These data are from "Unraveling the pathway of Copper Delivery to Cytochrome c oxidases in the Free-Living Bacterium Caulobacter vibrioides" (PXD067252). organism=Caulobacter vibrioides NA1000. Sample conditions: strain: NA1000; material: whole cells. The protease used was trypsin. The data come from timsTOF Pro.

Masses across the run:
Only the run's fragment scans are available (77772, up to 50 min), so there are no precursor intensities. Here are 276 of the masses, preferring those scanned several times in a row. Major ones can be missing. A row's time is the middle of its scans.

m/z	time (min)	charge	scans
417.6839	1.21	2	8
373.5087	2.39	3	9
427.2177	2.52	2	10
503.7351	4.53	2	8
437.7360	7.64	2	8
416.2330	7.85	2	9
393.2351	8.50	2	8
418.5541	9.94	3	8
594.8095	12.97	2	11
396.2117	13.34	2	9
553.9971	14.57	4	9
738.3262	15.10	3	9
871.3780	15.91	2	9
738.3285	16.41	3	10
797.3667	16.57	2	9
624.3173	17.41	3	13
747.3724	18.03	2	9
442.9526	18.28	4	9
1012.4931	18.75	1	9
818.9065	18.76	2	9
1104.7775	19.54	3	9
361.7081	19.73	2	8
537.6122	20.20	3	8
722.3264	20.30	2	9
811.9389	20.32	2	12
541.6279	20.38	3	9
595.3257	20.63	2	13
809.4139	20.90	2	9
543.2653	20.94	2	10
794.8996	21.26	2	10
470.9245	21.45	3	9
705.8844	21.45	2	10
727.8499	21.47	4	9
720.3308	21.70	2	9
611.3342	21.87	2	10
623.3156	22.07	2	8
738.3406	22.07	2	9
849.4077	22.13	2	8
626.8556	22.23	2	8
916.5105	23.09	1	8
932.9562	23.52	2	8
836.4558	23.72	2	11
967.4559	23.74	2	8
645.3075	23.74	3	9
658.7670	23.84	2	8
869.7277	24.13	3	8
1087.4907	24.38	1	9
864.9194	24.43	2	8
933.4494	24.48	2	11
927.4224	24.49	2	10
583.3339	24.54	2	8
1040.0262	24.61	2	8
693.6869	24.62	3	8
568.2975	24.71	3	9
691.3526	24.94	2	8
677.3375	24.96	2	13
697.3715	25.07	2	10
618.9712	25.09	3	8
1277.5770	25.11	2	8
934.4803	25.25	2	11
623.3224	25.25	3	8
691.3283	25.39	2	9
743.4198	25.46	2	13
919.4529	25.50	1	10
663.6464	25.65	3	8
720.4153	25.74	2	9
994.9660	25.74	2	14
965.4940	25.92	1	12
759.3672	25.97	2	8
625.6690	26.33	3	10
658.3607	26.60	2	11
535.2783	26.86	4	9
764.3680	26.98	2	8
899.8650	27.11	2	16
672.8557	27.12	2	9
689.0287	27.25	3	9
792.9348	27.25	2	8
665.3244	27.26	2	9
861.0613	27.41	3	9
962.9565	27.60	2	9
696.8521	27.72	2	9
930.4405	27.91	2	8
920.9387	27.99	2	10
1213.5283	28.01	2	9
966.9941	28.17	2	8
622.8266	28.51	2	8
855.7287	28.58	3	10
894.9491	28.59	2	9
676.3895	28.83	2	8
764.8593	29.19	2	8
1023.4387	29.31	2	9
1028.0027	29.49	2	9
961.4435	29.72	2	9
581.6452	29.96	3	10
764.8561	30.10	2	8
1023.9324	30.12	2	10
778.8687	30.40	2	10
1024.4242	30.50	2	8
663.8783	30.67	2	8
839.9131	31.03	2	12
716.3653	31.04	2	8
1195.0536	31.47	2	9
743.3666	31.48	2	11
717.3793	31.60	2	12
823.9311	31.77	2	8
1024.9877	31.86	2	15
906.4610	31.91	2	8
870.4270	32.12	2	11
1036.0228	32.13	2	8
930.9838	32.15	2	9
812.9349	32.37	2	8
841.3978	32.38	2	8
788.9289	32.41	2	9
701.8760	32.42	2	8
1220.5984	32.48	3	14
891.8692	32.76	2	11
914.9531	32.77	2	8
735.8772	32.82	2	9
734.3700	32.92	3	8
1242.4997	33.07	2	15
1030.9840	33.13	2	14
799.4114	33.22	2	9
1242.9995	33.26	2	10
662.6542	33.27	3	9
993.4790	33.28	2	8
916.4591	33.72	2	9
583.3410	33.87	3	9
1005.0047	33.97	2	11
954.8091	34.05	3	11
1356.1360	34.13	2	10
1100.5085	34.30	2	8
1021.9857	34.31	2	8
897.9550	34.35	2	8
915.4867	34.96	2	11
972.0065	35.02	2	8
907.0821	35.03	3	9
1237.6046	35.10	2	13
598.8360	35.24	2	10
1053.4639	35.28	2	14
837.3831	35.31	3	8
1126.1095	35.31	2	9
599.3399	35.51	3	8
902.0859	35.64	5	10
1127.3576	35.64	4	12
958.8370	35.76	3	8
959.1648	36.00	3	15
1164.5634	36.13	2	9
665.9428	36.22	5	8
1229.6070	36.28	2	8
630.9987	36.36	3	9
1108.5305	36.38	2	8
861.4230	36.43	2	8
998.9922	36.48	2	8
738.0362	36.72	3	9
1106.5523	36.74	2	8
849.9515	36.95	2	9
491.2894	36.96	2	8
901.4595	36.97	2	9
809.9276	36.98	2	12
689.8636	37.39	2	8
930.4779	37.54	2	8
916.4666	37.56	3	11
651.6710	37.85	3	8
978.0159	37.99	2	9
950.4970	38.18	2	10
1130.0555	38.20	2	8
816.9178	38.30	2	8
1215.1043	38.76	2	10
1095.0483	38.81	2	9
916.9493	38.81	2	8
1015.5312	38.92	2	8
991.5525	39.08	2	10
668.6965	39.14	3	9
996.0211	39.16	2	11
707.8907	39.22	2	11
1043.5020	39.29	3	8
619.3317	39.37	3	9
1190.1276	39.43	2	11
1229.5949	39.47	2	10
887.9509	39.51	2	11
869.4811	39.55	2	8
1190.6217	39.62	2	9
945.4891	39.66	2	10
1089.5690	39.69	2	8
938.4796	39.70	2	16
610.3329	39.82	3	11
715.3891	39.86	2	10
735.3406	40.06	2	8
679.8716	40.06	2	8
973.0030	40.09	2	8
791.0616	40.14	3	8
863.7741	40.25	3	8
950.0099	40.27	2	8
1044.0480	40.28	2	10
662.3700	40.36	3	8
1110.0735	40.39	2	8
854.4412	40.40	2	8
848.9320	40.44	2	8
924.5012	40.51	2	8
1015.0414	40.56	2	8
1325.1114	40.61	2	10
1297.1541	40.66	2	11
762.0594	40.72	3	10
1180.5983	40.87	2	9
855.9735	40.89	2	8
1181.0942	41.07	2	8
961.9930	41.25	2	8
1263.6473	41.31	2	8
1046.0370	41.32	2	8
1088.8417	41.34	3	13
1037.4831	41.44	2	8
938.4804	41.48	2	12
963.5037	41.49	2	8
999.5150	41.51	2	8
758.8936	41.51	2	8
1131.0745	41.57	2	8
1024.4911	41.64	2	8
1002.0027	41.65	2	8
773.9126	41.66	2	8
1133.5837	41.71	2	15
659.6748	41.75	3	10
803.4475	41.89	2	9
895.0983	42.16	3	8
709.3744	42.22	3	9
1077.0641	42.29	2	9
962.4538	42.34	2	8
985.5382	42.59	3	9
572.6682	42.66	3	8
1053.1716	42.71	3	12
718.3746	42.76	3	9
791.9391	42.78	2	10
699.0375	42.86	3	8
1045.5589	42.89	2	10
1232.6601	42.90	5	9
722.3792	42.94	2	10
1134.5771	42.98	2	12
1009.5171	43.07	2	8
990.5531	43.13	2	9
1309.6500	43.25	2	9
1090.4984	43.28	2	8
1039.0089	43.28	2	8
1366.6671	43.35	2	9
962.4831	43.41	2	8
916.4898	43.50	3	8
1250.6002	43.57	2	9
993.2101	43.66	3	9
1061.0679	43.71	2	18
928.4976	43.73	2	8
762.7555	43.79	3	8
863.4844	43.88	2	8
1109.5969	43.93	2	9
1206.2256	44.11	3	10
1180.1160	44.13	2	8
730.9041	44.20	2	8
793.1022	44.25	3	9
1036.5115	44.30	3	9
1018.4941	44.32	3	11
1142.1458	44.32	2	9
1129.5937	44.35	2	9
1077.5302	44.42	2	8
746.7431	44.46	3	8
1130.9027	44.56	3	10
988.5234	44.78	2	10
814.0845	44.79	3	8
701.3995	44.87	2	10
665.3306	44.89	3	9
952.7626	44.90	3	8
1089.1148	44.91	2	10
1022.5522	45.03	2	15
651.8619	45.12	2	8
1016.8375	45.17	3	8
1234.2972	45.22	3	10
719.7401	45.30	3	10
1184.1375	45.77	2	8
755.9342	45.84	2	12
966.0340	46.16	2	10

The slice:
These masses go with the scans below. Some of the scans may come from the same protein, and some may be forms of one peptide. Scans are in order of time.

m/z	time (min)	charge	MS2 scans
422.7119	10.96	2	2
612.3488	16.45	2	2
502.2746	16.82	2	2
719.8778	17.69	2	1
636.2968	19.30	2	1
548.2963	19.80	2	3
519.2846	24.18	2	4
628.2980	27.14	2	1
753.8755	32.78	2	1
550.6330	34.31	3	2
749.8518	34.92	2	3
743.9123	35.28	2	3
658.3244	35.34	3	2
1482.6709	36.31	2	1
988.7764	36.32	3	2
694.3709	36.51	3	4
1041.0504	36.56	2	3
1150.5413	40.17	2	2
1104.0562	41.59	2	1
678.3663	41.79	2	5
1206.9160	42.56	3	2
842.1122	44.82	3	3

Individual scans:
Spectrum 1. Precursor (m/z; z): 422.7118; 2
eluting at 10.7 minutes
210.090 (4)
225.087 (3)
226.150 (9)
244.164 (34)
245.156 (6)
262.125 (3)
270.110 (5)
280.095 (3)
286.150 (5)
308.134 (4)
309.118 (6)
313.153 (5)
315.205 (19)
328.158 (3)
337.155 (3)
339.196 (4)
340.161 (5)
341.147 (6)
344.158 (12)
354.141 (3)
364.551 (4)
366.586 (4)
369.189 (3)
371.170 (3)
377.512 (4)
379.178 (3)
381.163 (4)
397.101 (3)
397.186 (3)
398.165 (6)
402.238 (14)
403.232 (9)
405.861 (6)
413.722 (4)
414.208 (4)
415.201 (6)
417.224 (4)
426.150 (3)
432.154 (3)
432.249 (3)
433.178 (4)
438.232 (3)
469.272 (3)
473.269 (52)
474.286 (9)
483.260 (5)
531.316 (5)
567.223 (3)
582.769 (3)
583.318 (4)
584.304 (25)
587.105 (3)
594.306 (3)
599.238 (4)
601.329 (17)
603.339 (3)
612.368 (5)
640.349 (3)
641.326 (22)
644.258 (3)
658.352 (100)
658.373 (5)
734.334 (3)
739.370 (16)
Peak assignments:
244.164 y2+
315.205 y3+
344.158 internal GQAS
354.141 b4-H2O+
402.238 y4+
473.269 y5+
583.318 y6-H2O+
584.304 y6-NH3+
601.329 y6+
640.349 y7-H2O+
641.326 y7-NH3+
658.352 y7+
Hits:
#1 DAGQASAPK (confidence 0.99)

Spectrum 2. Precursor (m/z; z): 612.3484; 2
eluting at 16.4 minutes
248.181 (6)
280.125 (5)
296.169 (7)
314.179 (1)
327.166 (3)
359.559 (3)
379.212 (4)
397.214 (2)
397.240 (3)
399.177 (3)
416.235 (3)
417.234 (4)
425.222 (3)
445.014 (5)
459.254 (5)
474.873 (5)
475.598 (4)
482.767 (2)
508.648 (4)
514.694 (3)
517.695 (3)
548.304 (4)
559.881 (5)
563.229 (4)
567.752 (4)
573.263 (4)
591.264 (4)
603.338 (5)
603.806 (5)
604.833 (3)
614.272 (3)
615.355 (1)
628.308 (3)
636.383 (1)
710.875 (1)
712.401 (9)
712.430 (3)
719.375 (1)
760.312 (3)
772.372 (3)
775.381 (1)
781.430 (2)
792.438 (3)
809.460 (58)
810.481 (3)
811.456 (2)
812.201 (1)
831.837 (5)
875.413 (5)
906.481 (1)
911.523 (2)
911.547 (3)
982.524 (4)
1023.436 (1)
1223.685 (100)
Peak assignments:
296.169 b3-H2O+
314.179 b3+
397.214 b4-H2O+
482.767 y10-NH3++
548.304 y11++
603.338 prec-H2O++
615.355 y6+
712.401 y7+
792.438 y8-NH3+
809.460 y8+
1223.685 prec+
Hits:
#1 KNATPPGQAALR (confidence 0.90)

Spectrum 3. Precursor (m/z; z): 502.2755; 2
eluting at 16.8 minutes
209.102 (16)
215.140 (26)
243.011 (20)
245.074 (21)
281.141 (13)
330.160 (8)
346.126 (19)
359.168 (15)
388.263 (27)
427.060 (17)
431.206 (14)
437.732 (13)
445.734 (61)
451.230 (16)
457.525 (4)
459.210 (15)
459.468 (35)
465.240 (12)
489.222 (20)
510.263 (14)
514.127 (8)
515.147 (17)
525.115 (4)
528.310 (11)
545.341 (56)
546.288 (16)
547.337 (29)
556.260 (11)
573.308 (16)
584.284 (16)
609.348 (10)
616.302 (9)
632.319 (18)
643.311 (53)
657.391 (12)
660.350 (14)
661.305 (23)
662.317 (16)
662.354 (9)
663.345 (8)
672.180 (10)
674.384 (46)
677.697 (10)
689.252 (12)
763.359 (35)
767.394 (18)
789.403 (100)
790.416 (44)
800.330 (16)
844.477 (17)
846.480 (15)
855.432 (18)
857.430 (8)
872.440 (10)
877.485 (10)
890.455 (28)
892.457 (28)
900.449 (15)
Peak assignments:
215.140 b2+
330.160 b3+
346.126 internal TDE
445.734 y7++
459.210 b4+
528.310 y4-NH3+
545.341 y4+
674.384 y5+
789.403 y6+
857.430 b7+
872.440 y7-H2O+
890.455 y7+
Hits:
#1 LTDELREK (confidence 0.99)

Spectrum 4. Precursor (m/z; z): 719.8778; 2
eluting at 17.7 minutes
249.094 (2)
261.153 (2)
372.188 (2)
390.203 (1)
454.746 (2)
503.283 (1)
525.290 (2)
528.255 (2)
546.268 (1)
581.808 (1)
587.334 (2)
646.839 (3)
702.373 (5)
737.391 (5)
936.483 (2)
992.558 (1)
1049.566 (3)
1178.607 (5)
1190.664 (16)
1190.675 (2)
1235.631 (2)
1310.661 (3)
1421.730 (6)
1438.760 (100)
Peak assignments:
249.094 b2+
261.153 y3+
372.188 y4-H2O+
390.203 y4+
503.283 y5+
525.290 b9++
528.255 b5-H2O+
546.268 b5+
646.839 b12++
702.373 b6+
737.391 y7+
936.483 b8+
992.558 y9+
1049.566 b9+
1178.607 b10+
1190.664 y11+
1235.631 b11+
1438.760 prec+
Hits:
#1 [-17.0265]-QHPTVRPHLEGGK (confidence 0.99)

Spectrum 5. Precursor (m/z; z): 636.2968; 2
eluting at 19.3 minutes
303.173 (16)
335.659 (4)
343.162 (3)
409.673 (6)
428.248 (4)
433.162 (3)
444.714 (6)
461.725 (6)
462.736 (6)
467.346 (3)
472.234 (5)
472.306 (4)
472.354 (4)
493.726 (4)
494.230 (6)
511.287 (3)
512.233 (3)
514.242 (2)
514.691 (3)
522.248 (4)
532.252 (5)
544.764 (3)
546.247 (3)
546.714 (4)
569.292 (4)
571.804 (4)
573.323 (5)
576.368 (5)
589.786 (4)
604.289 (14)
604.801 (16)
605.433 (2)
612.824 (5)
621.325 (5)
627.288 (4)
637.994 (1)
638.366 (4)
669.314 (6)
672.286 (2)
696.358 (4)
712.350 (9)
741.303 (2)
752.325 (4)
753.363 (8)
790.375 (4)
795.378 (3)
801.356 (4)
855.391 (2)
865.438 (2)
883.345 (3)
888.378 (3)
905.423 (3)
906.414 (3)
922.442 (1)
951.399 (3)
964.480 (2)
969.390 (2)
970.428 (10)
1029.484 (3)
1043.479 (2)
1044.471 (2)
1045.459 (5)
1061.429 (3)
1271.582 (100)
Peak assignments:
303.173 y2+
343.162 b4+
493.726 y9++
514.242 y5-H2O+
522.248 y10++
532.252 y5+
627.288 prec-H2O++
669.314 y6+
865.438 y8-CH4SO+
951.399 b10-H2O+
1043.479 y10+
1271.582 prec+
Hits:
#1 DLGGLM[+15.9949]HGGDQR (confidence 0.90)

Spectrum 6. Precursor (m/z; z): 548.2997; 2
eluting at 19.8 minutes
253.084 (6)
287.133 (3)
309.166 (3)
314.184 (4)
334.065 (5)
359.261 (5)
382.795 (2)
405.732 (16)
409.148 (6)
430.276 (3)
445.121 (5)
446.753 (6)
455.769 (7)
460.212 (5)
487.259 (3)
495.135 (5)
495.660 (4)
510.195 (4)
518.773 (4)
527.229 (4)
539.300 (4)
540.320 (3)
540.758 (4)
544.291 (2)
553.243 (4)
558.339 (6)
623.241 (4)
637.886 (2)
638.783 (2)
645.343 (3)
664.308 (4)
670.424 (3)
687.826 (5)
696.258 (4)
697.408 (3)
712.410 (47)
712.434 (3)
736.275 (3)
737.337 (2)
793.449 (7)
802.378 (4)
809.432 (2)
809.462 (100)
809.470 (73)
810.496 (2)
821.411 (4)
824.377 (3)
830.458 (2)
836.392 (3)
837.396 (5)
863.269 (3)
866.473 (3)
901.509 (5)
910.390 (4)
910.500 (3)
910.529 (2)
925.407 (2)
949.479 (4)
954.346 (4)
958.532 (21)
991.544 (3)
Peak assignments:
287.133 b3+
430.276 y4+
446.753 y9-H2O++
539.300 prec-H2O++
558.339 y5+
712.410 y7+
809.462 y8+
910.500 y9+
Hits:
#1 NATPPGQAALR (confidence 0.95)

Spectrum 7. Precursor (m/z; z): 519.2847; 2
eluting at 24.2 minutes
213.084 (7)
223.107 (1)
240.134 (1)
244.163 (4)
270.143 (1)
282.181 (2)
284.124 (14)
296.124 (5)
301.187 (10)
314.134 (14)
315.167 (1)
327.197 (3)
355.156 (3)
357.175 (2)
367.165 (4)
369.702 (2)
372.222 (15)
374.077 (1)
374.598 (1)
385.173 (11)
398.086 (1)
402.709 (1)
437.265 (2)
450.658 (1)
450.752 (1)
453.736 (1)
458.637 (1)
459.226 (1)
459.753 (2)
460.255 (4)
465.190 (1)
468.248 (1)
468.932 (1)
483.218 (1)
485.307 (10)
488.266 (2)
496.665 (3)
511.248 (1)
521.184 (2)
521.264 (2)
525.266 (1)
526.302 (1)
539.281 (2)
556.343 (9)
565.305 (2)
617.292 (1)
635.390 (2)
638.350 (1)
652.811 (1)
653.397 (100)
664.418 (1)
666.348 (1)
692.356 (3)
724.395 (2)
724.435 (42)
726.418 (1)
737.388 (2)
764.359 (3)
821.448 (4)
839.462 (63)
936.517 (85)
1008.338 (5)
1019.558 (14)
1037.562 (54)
Peak assignments:
240.134 internal APA
244.163 y2+
282.181 internal PAL
284.124 internal PDA
296.124 b3-H2O+
301.187 y3+
314.134 b3+
327.197 y7++
357.175 a4+
367.165 b4-H2O+
372.222 y4+
385.173 b4+
459.753 y10-H2O++
460.255 y10-NH3++
485.307 y5+
556.343 y6+
638.350 a7+
653.397 y7+
666.348 b7+
724.435 y8+
737.388 b8+
821.448 y9-H2O+
839.462 y9+
936.517 y10+
1037.562 prec+
Hits:
#1 TPDAPALAGPK (confidence 0.99)

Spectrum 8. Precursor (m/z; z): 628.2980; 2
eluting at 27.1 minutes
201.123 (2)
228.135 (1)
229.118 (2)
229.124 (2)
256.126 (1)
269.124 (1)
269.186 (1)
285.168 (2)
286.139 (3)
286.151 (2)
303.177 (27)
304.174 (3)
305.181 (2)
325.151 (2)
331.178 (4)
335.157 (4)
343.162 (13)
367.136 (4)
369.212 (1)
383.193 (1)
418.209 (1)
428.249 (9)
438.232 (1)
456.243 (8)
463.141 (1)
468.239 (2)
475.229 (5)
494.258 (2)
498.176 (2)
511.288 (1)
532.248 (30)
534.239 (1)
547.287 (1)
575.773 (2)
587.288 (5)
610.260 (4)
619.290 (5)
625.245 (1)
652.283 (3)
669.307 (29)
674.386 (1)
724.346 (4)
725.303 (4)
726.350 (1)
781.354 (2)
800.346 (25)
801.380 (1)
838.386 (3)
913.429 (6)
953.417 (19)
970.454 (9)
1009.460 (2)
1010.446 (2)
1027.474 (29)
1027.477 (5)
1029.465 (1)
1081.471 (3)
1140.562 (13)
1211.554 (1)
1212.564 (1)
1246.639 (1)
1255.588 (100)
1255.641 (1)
Relative to scan 5, the neutral mass is about 16.00 Da lighter. The peaks in common include that scan's b4+, y2+, y5+ and y6+. Moved by the same mass: scan 5's y10+ to 1027.474.
Peak assignments:
201.123 a2+
228.135 internal LGG
229.118 b2+
285.168 y2-H2O+
286.139 b3+
286.151 y2-NH3+
303.177 y2+
325.151 b4-H2O+
335.157 y6++
343.162 b4+
367.136 internal HGGD
418.209 y3+
428.249 a5+
438.232 b5-H2O+
456.243 b5+
475.229 y4+
532.248 y5+
587.288 b6+
619.290 prec-H2O++
652.283 y6-NH3+
669.307 y6+
724.346 b7+
800.346 y7+
838.386 b9+
913.429 y8+
953.417 b10+
970.454 y9+
1009.460 y10-H2O+
1010.446 y10-NH3+
1027.474 y10+
1081.471 b11+
1140.562 y11+
1255.588 prec+
Hits:
#1 DLGGLMHGGDQR (confidence 0.99)

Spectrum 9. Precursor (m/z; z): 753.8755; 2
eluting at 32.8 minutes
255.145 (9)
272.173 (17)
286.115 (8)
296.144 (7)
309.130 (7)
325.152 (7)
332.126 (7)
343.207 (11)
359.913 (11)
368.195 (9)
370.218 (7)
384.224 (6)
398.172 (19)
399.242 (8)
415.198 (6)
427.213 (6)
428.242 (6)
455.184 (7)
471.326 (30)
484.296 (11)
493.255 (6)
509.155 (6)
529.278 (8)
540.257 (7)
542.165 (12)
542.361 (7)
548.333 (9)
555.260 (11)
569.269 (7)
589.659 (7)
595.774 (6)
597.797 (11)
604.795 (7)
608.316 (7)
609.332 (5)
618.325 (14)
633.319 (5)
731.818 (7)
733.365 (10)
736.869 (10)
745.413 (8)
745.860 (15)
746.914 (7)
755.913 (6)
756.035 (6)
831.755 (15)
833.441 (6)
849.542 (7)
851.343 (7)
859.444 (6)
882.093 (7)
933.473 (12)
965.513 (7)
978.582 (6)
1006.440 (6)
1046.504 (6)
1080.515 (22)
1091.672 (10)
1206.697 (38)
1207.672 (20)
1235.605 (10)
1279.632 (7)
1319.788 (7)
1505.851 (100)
Peak assignments:
255.145 y2-NH3+
272.173 y2+
343.207 y3+
569.269 y10++
595.774 y11-H2O++
604.795 y11++
618.325 y5+
733.365 y6+
933.473 y8+
1080.515 y9+
1279.632 y12+
Hits:
#1 AGVAAGM[+15.9949]SIDQFAPR (confidence 0.99)

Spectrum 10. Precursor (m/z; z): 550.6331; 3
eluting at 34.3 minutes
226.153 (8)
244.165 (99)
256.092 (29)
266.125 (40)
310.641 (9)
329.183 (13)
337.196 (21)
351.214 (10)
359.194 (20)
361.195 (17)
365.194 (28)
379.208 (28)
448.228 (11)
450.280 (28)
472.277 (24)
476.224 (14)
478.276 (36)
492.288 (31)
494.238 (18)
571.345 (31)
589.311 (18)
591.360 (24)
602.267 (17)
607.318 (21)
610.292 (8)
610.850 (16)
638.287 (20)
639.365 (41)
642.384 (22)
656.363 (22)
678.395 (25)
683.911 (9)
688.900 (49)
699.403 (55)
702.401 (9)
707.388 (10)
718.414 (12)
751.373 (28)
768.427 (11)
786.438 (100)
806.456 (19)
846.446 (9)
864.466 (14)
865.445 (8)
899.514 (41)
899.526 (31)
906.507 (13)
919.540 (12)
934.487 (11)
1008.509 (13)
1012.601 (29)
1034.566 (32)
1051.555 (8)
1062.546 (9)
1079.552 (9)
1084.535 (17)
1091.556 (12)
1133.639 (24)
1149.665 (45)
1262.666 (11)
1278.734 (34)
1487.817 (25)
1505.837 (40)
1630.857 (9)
Peak assignments:
226.153 y2-H2O+
244.165 y2+
256.092 b3-H2O+
266.125 internal GAH
310.641 b7-H2O++
329.183 internal LSGA
359.194 y3+
365.194 internal VGAH
379.208 internal GAHI
472.277 y4+
571.345 y5+
610.292 a7+
610.850 y12++
638.287 b7+
639.365 y13++
642.384 y6+
688.900 y14++
699.403 y7+
751.373 b8+
768.427 y8-H2O+
786.438 y8+
846.446 b9-H2O+
864.466 b9+
899.514 y9+
1008.509 b11+
1012.601 y10+
1051.555 a12+
1079.552 b12+
1149.665 y11+
1487.817 y15-H2O+
1505.837 y15+
Hits:
#1 GSEVGAHILSGAVIDPK (confidence 0.99)

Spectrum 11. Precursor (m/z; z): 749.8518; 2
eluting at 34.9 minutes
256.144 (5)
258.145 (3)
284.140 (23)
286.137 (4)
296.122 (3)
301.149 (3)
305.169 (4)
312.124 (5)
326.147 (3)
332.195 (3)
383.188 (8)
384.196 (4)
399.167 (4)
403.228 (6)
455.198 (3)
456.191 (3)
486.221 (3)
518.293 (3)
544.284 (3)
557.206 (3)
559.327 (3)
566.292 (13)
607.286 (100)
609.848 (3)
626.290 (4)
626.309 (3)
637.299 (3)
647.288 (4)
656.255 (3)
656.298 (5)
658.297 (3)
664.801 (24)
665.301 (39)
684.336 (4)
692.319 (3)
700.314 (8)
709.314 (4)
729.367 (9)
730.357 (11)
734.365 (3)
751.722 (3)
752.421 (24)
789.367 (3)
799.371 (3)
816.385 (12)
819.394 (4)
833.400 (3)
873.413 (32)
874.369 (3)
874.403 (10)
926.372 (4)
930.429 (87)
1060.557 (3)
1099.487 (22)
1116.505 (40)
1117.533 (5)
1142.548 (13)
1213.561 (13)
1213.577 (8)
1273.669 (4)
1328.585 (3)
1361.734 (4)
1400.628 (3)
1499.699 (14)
Peak assignments:
256.144 internal PW-CO
258.145 a3+
284.140 internal PW
286.137 b3+
383.188 b4+
399.167 internal DPW
403.228 y3+
566.292 y4+
607.286 y10++
626.290 b6+
664.801 y11++
665.301 b7-H2O+
700.314 y12++
816.385 y6+
873.413 y7+
930.429 y8+
1099.487 y9-NH3+
1116.505 y9+
1213.561 y10+
1328.585 y11+
Hits:
#1 VADPWGGSYYVER (confidence 0.99)

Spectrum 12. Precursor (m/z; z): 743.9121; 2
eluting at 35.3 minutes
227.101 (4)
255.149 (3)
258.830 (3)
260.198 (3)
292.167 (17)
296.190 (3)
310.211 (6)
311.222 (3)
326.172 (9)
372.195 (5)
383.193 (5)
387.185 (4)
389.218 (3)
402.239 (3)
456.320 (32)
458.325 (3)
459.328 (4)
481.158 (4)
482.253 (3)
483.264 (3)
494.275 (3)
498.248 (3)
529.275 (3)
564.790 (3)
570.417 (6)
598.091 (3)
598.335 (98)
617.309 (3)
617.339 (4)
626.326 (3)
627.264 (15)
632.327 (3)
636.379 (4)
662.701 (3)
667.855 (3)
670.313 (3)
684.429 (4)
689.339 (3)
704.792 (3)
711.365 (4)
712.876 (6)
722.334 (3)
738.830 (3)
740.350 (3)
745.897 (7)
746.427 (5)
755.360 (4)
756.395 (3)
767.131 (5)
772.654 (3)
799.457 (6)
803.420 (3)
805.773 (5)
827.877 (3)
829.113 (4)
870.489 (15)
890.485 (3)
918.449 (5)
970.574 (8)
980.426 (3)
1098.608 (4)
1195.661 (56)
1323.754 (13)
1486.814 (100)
Peak assignments:
227.101 internal PE
260.198 y2+
292.167 b2+
310.211 internal IPV
326.172 internal PEV
372.195 b3-NH3+
389.218 b3+
456.320 y4+
564.790 b10++
598.335 y11++
617.339 b5+
627.264 internal PEVADD
684.429 y6+
799.457 y7+
870.489 y8+
1098.608 y10+
1195.661 y11+
1323.754 y12+
1486.814 prec+
Hits:
#1 YKPEVADDIPVLK (confidence 0.99)

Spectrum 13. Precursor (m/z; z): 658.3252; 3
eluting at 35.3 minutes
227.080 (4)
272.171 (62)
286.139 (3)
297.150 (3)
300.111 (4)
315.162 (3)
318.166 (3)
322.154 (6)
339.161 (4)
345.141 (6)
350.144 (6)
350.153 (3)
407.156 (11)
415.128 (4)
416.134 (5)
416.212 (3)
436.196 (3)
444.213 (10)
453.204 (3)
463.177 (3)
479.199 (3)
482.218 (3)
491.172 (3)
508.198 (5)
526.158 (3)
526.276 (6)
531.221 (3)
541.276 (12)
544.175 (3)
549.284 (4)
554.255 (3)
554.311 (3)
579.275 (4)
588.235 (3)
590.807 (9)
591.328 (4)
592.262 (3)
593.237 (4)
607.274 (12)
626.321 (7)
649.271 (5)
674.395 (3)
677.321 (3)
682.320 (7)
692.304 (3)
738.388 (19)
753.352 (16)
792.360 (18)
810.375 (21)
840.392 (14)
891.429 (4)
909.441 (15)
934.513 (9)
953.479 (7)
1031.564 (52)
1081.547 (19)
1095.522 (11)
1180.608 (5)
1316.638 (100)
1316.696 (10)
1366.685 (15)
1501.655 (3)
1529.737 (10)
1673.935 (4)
Peak assignments:
272.171 y2+
297.150 b3-H2O+
315.162 b3+
345.141 internal TNE
407.156 internal NEY
416.212 a4+
444.213 b4+
541.276 y11++
579.275 a5+
590.807 y12++
593.237 internal NEYW
607.274 b5+
753.352 y7+
840.392 y8+
953.479 y9+
1081.547 y11+
1180.608 y12+
1366.685 y13+
1529.737 y14+
Hits:
#1 VTNEYWVGALSGAHTDPR (confidence 0.99)

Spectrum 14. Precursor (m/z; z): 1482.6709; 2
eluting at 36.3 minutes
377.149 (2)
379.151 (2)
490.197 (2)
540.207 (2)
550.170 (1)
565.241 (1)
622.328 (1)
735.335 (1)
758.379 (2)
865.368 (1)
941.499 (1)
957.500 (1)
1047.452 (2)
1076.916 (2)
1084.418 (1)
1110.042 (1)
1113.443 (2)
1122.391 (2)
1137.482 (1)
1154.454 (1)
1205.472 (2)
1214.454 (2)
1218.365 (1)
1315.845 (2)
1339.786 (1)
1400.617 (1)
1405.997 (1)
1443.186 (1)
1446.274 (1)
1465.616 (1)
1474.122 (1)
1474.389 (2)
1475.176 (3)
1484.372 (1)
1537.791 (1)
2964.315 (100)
Peak assignments:
377.149 y3+
490.197 b4+
540.207 y4+
1205.472 y12+
1474.122 prec-NH3++
2964.315 prec+
Hits:
#1 TC[+57.0215]DIKDPSQNIVWTTPEGGGGPNYPNM[+15.9949] (confidence 0.60)

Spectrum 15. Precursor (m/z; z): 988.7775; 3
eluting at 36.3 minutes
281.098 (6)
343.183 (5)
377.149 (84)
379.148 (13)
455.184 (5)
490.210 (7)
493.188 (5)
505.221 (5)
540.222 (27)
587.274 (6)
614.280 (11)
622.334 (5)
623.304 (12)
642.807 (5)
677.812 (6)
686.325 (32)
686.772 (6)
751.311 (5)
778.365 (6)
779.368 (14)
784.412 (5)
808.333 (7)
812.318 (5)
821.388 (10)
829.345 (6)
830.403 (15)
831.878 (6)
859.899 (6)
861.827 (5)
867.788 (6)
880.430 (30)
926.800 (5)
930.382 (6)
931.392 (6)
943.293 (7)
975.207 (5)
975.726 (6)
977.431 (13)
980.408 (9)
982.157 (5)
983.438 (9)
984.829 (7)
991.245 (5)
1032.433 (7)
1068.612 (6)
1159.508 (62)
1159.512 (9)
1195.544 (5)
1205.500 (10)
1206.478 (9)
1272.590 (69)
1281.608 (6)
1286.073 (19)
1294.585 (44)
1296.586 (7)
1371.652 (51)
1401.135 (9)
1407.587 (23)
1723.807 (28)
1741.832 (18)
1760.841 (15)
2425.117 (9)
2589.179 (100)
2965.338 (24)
Peak assignments:
377.149 y3+
540.222 y4+
677.812 b12-NH3++
686.325 b12++
751.311 y6+
779.368 b13++
808.333 y7+
821.388 b14-NH3++
880.430 b15++
1159.508 b10+
1205.500 y12+
1272.590 b11+
1286.073 b24-NH3++
1294.585 b24++
1371.652 b12+
1407.587 y14+
1741.832 b15-H2O+
2425.117 b23+
Hits:
#1 TC[+57.0215]DIKDPSQNIVWTTPEGGGGPNYPNM[+15.9949] (confidence 0.90)

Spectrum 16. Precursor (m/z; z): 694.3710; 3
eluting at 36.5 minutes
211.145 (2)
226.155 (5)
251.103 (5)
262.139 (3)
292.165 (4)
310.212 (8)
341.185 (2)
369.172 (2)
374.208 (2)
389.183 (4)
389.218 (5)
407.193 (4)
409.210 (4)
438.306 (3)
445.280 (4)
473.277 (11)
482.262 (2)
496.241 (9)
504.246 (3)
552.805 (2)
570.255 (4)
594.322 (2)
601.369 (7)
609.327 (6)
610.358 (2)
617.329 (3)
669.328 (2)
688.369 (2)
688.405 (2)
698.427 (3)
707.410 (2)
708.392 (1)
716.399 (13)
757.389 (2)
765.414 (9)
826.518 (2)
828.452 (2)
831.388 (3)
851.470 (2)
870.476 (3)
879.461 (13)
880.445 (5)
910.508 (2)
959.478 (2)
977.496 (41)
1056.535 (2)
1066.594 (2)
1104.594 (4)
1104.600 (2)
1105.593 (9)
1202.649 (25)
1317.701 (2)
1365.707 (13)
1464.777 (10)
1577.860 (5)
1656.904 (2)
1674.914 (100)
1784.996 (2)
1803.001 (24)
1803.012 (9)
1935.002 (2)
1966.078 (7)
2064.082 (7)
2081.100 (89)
Peak assignments:
211.145 internal PI
226.155 internal KP
251.103 a2+
262.139 y2+
292.165 internal YK
310.212 internal PIV
341.185 internal KPD
374.208 y7-H2O++
389.183 b3-H2O+
389.218 internal YKP
407.193 b3+
409.210 y3+
438.306 internal KPIV
473.277 internal PIVY
482.262 internal PDGVI
496.241 y4+
504.246 b4+
552.805 b9++
594.322 internal PKPDGV
609.327 y5+
617.329 b5+
688.369 prec-H2O+++
688.405 a6+
698.427 internal PIVYPK
708.392 y6+
716.399 b6+
765.414 y7+
828.452 b15-NH3++
851.470 a7+
879.461 b7+
880.445 y8+
959.478 b8-NH3+
977.496 y9+
1104.600 b9+
1105.593 y10+
1202.649 y11+
1365.707 y12+
1464.777 y13+
1577.860 y14+
1656.904 y15-H2O+
1674.914 y15+
1784.996 y16-H2O+
1803.001 y16+
1935.002 b17+
1966.078 y17+
2081.100 prec+
Hits:
#1 DYKPIVYPKPDGVISFDK (confidence 0.99)

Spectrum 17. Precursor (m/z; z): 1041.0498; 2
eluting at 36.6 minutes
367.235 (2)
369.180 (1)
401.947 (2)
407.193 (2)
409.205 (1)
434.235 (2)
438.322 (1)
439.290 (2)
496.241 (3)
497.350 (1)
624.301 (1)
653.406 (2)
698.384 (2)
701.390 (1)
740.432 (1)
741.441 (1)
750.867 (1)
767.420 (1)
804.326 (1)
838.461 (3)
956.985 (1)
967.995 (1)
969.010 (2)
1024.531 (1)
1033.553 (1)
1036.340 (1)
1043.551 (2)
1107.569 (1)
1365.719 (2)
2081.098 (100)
The same neutral mass as scan 16, at another charge and at about the same time. Recurring here: scan 16's b3+, y3+, y4+ and y12+.
Peak assignments:
407.193 b3+
409.205 y3+
496.241 y4+
698.384 b6-H2O+
967.995 b17++
1365.719 y12+
2081.098 prec+
Hits:
#1 DYKPIVYPKPDGVISFDK (confidence 0.90)

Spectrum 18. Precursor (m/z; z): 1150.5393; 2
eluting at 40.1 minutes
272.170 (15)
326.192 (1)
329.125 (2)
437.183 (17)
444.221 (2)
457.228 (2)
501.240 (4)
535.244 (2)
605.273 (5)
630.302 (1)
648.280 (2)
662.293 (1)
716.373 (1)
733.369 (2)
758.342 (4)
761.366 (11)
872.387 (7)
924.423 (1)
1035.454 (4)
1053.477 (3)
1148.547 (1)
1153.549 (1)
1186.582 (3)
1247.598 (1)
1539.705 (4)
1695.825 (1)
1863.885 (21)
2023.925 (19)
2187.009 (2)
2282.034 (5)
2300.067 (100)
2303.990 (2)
Peak assignments:
272.170 y2+
329.125 internal C[+57.0215]PA
437.183 b3+
444.221 y4+
501.240 y5+
605.273 b5+
662.293 b6+
733.369 a7+
758.342 y7+
761.366 b7+
872.387 y8+
924.423 b8+
1035.454 y9+
1053.477 b9+
1148.547 y10+
1247.598 y11+
1539.705 y13+
1695.825 y15+
1863.885 y17+
2023.925 y18+
2187.009 y19+
2300.067 prec+
Hits:
#1 LYC[+57.0215]PAGVYEVLYNEQGGDPR (confidence 0.99)

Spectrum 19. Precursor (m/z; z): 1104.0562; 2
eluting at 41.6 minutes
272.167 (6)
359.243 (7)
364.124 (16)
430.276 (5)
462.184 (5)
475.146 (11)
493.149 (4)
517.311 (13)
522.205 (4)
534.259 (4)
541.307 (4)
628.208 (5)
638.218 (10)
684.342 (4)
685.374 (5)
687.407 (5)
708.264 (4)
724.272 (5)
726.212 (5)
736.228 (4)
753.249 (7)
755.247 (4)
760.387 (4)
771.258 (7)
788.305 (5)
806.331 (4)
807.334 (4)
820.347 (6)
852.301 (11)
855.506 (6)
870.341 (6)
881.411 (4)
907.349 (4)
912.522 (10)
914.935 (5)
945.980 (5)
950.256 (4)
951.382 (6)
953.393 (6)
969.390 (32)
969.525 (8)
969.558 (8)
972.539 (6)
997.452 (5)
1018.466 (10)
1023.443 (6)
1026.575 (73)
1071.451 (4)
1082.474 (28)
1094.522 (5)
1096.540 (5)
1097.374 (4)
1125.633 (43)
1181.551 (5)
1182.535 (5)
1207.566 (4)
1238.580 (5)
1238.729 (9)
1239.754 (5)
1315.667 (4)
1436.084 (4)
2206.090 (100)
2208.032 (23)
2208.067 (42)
Peak assignments:
359.243 y3+
364.124 b3+
430.276 y4+
475.146 b4-H2O+
517.311 y5+
638.218 b5-H2O+
687.407 y7+
753.249 b6-H2O+
771.258 b6+
852.301 b7-H2O+
855.506 y9+
912.522 y10+
951.382 b8-H2O+
969.390 b8+
969.558 y11+
1026.575 y12+
1082.474 b9+
1125.633 y13+
1181.551 b10+
1238.580 b11+
1238.729 y14+
Hits:
#1 ESM[+15.9949]EYDVVIVGGGPAGLSAAIR (confidence 0.99)

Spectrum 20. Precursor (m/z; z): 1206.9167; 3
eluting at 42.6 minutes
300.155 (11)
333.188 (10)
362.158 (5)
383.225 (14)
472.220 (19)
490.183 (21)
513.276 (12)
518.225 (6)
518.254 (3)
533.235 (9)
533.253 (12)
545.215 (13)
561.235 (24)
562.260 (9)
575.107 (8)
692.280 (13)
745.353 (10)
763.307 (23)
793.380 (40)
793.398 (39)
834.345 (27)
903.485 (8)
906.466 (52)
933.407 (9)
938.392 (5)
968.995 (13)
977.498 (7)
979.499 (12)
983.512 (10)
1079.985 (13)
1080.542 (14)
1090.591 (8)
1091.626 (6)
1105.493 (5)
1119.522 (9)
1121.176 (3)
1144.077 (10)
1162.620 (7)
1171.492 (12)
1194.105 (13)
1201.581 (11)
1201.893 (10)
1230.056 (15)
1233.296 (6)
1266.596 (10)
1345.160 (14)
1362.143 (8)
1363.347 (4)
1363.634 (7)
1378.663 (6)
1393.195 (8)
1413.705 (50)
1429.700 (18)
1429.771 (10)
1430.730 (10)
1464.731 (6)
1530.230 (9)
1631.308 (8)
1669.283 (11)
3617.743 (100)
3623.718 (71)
Peak assignments:
300.155 internal VEA
333.188 y3+
561.235 b5+
692.280 b6+
763.307 b7+
793.380 y7+
834.345 b8+
906.466 y8+
933.407 b9+
977.498 y9+
979.499 y18++
1090.591 y10+
1194.105 y22++
1393.195 y26++
Hits:
#1 TC[+57.0215]VEAMAAVNGQTQSLHTNSLDEALALPTDFSAR (confidence 0.90)

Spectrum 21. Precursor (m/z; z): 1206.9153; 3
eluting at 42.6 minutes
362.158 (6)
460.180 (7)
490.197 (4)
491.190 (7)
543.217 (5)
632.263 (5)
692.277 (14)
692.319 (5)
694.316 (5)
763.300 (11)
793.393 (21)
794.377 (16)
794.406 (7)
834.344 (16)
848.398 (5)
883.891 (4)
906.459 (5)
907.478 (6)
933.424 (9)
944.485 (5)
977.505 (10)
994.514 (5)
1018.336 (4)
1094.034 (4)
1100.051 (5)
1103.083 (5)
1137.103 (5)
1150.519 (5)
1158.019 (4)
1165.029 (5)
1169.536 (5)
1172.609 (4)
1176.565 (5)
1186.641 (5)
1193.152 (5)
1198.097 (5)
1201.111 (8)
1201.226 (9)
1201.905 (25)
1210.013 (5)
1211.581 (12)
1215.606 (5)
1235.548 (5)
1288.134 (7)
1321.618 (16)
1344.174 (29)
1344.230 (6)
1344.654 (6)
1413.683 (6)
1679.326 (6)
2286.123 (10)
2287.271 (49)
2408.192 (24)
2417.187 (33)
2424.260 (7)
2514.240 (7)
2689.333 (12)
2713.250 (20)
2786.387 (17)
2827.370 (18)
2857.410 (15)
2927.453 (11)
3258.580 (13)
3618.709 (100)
Same precursor as scan 20 and at about the same time. Recurring here: that scan's b6+, b7+, b8+, b9+, y7+, y8+ and y9+.
Peak assignments:
490.197 b4+
543.217 b5-H2O+
692.277 b6+
763.300 b7+
793.393 y7+
794.406 y15-H2O++
834.344 b8+
906.459 y8+
933.424 b9+
977.505 y9+
1165.029 b22++
1201.226 prec-NH3+++
1321.618 b25++
1413.683 b27++
1679.326 y32++
2286.123 y21+
2713.250 b26+
2927.453 y28+
3258.580 y31+
3618.709 prec+
Hits:
#1 TC[+57.0215]VEAMAAVNGQTQSLHTNSLDEALALPTDFSAR (confidence 0.90)

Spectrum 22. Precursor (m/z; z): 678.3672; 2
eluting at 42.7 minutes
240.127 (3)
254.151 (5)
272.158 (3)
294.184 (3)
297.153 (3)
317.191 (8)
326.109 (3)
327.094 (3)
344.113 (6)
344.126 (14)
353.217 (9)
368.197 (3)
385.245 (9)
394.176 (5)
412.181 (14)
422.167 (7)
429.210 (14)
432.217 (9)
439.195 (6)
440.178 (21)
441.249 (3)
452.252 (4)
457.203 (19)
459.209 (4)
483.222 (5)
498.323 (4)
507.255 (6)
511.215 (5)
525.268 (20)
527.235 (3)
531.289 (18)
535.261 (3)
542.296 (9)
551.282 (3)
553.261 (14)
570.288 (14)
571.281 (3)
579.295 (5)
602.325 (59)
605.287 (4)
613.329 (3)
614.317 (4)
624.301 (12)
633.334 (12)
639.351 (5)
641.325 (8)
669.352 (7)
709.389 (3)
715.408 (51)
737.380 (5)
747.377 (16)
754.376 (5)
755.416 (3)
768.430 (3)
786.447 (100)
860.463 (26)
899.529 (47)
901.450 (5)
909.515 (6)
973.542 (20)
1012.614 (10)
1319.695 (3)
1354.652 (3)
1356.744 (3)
Peak assignments:
317.191 y3+
326.109 b4-H2O+
327.094 b4-NH3+
429.210 a5+
432.217 y4+
439.195 b5-H2O+
440.178 b5-NH3+
457.203 b5+
531.289 y5+
553.261 b6-NH3+
570.288 b6+
602.325 y6+
613.329 a7+
624.301 b7-NH3+
641.325 b7+
715.408 y7+
737.380 b8-NH3+
768.430 y8-H2O+
786.447 y8+
899.529 y9+
1012.614 y10+
Hits:
#1 GDGNLLALAVDAAR (confidence 0.99)
Another precursor seems to contribute: GASGALFDPTFFK/2 at m/z 679.34, with y3+ 441.249, y4+ 542.296, y5+ 639.351, y6+ 754.376, y7+ 901.450

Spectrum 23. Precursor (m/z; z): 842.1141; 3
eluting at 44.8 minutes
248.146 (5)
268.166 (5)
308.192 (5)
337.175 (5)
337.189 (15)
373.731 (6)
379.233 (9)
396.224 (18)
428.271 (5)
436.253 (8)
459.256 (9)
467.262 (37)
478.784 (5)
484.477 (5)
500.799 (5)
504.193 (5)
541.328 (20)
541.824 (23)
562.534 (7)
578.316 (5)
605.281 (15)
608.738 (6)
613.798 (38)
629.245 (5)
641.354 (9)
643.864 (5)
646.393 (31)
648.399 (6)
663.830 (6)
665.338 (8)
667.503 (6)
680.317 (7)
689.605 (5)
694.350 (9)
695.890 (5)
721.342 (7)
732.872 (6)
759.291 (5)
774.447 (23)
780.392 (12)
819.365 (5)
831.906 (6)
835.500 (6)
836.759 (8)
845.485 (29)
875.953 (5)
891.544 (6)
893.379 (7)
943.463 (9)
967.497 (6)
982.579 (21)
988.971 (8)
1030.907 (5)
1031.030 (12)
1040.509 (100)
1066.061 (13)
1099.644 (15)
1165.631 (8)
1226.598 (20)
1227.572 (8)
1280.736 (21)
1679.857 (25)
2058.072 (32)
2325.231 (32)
Peak assignments:
268.166 internal PVA
379.233 internal APPI
396.224 b4+
436.253 internal PIAPG
459.256 y5+
467.262 b5+
605.281 y11-NH3++
613.798 y11++
774.447 b8+
780.392 y8+
831.906 y16-NH3++
845.485 b9+
875.953 y17++
943.463 y9+
1040.509 y10+
1226.598 y11+
1280.736 b14-H2O+
1679.857 y16+
2058.072 y20+
2325.231 y23+
Hits:
#1 AQPVAPPIAPGVTVWPYSSFGPTGK (confidence 0.90)

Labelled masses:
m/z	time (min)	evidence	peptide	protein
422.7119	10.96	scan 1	DAGQASAPK	Peptidase, M16 family (A0A0H3CCX1)
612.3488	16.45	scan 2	KNATPPGQAALR	Peptidase, M16 family (A0A0H3CCX1)
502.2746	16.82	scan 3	LTDELREK	Peptidase, M16 family (A0A0H3CCX1)
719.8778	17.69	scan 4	[-17.0265]-QHPTVRPHLEGGK	fzeA
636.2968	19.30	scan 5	DLGGLM[+15.9949]HGGDQR	Peptidase, M16 family (A0A0H3CCX1)
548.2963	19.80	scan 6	NATPPGQAALR	Peptidase, M16 family (A0A0H3CCX1)
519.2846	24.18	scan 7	TPDAPALAGPK	Peptidase, M16 family (A0A0H3CCX1)
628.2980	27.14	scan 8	DLGGLMHGGDQR	Peptidase, M16 family (A0A0H3CCX1)
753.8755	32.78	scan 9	AGVAAGM[+15.9949]SIDQFAPR	Methylmalonyl-CoA mutase (A0A0H3C9U4)
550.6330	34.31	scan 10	GSEVGAHILSGAVIDPK	fzeA
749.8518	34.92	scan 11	VADPWGGSYYVER	Methylmalonyl-CoA mutase (A0A0H3C9U4)
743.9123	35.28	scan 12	YKPEVADDIPVLK	Methylmalonyl-CoA mutase (A0A0H3C9U4)
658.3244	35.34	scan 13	VTNEYWVGALSGAHTDPR	Peptidase, M16 family (A0A0H3CCX1)
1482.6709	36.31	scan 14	TC[+57.0215]DIKDPSQNIVWTTPEGGGGPNYPNM[+15.9949] (uncertain)	fzeA, if the peptide is right
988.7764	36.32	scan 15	TC[+57.0215]DIKDPSQNIVWTTPEGGGGPNYPNM[+15.9949]	fzeA
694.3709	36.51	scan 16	DYKPIVYPKPDGVISFDK	fzeA
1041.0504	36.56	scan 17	DYKPIVYPKPDGVISFDK	fzeA
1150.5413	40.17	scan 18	LYC[+57.0215]PAGVYEVLYNEQGGDPR	fzeA
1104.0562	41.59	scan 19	ESM[+15.9949]EYDVVIVGGGPAGLSAAIR	fzeA
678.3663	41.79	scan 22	GDGNLLALAVDAAR	Methylmalonyl-CoA mutase (A0A0H3C9U4)
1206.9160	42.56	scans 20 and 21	TC[+57.0215]VEAMAAVNGQTQSLHTNSLDEALALPTDFSAR	Methylmalonyl-CoA mutase (A0A0H3C9U4)
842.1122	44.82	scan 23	AQPVAPPIAPGVTVWPYSSFGPTGK	Peptidase, M16 family (A0A0H3CCX1)

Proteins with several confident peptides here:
- Scans 1, 2, 3, 5, 6, 7, 8, 13 and 23: 8 peptides of Peptidase, M16 family (CCNA_02721, A0A0H3CCX1). These scans cover residues 34-53, 90-101, 522-546, 698-709, 831-838 and 912-929 of its 976 residues.
- Scans 4, 10, 15, 16, 17, 18 and 19: 6 peptides of Electron transfer flavoprotein-ubiquinone oxidoreductase (fzeA, A0A0H3C7Z9). These scans cover residues 8-29, 49-65, 287-299, 442-459, 500-519 and 532-558 of its 558 residues. Scan 14 may belong here too.
- Scans 9, 11, 12, 20, 21 and 22: 5 peptides of Methylmalonyl-CoA mutase (CCNA_02459, A0A0H3C9U4). These scans cover residues 257-271, 337-370, 388-400, 459-471 and 510-523 of its 714 residues.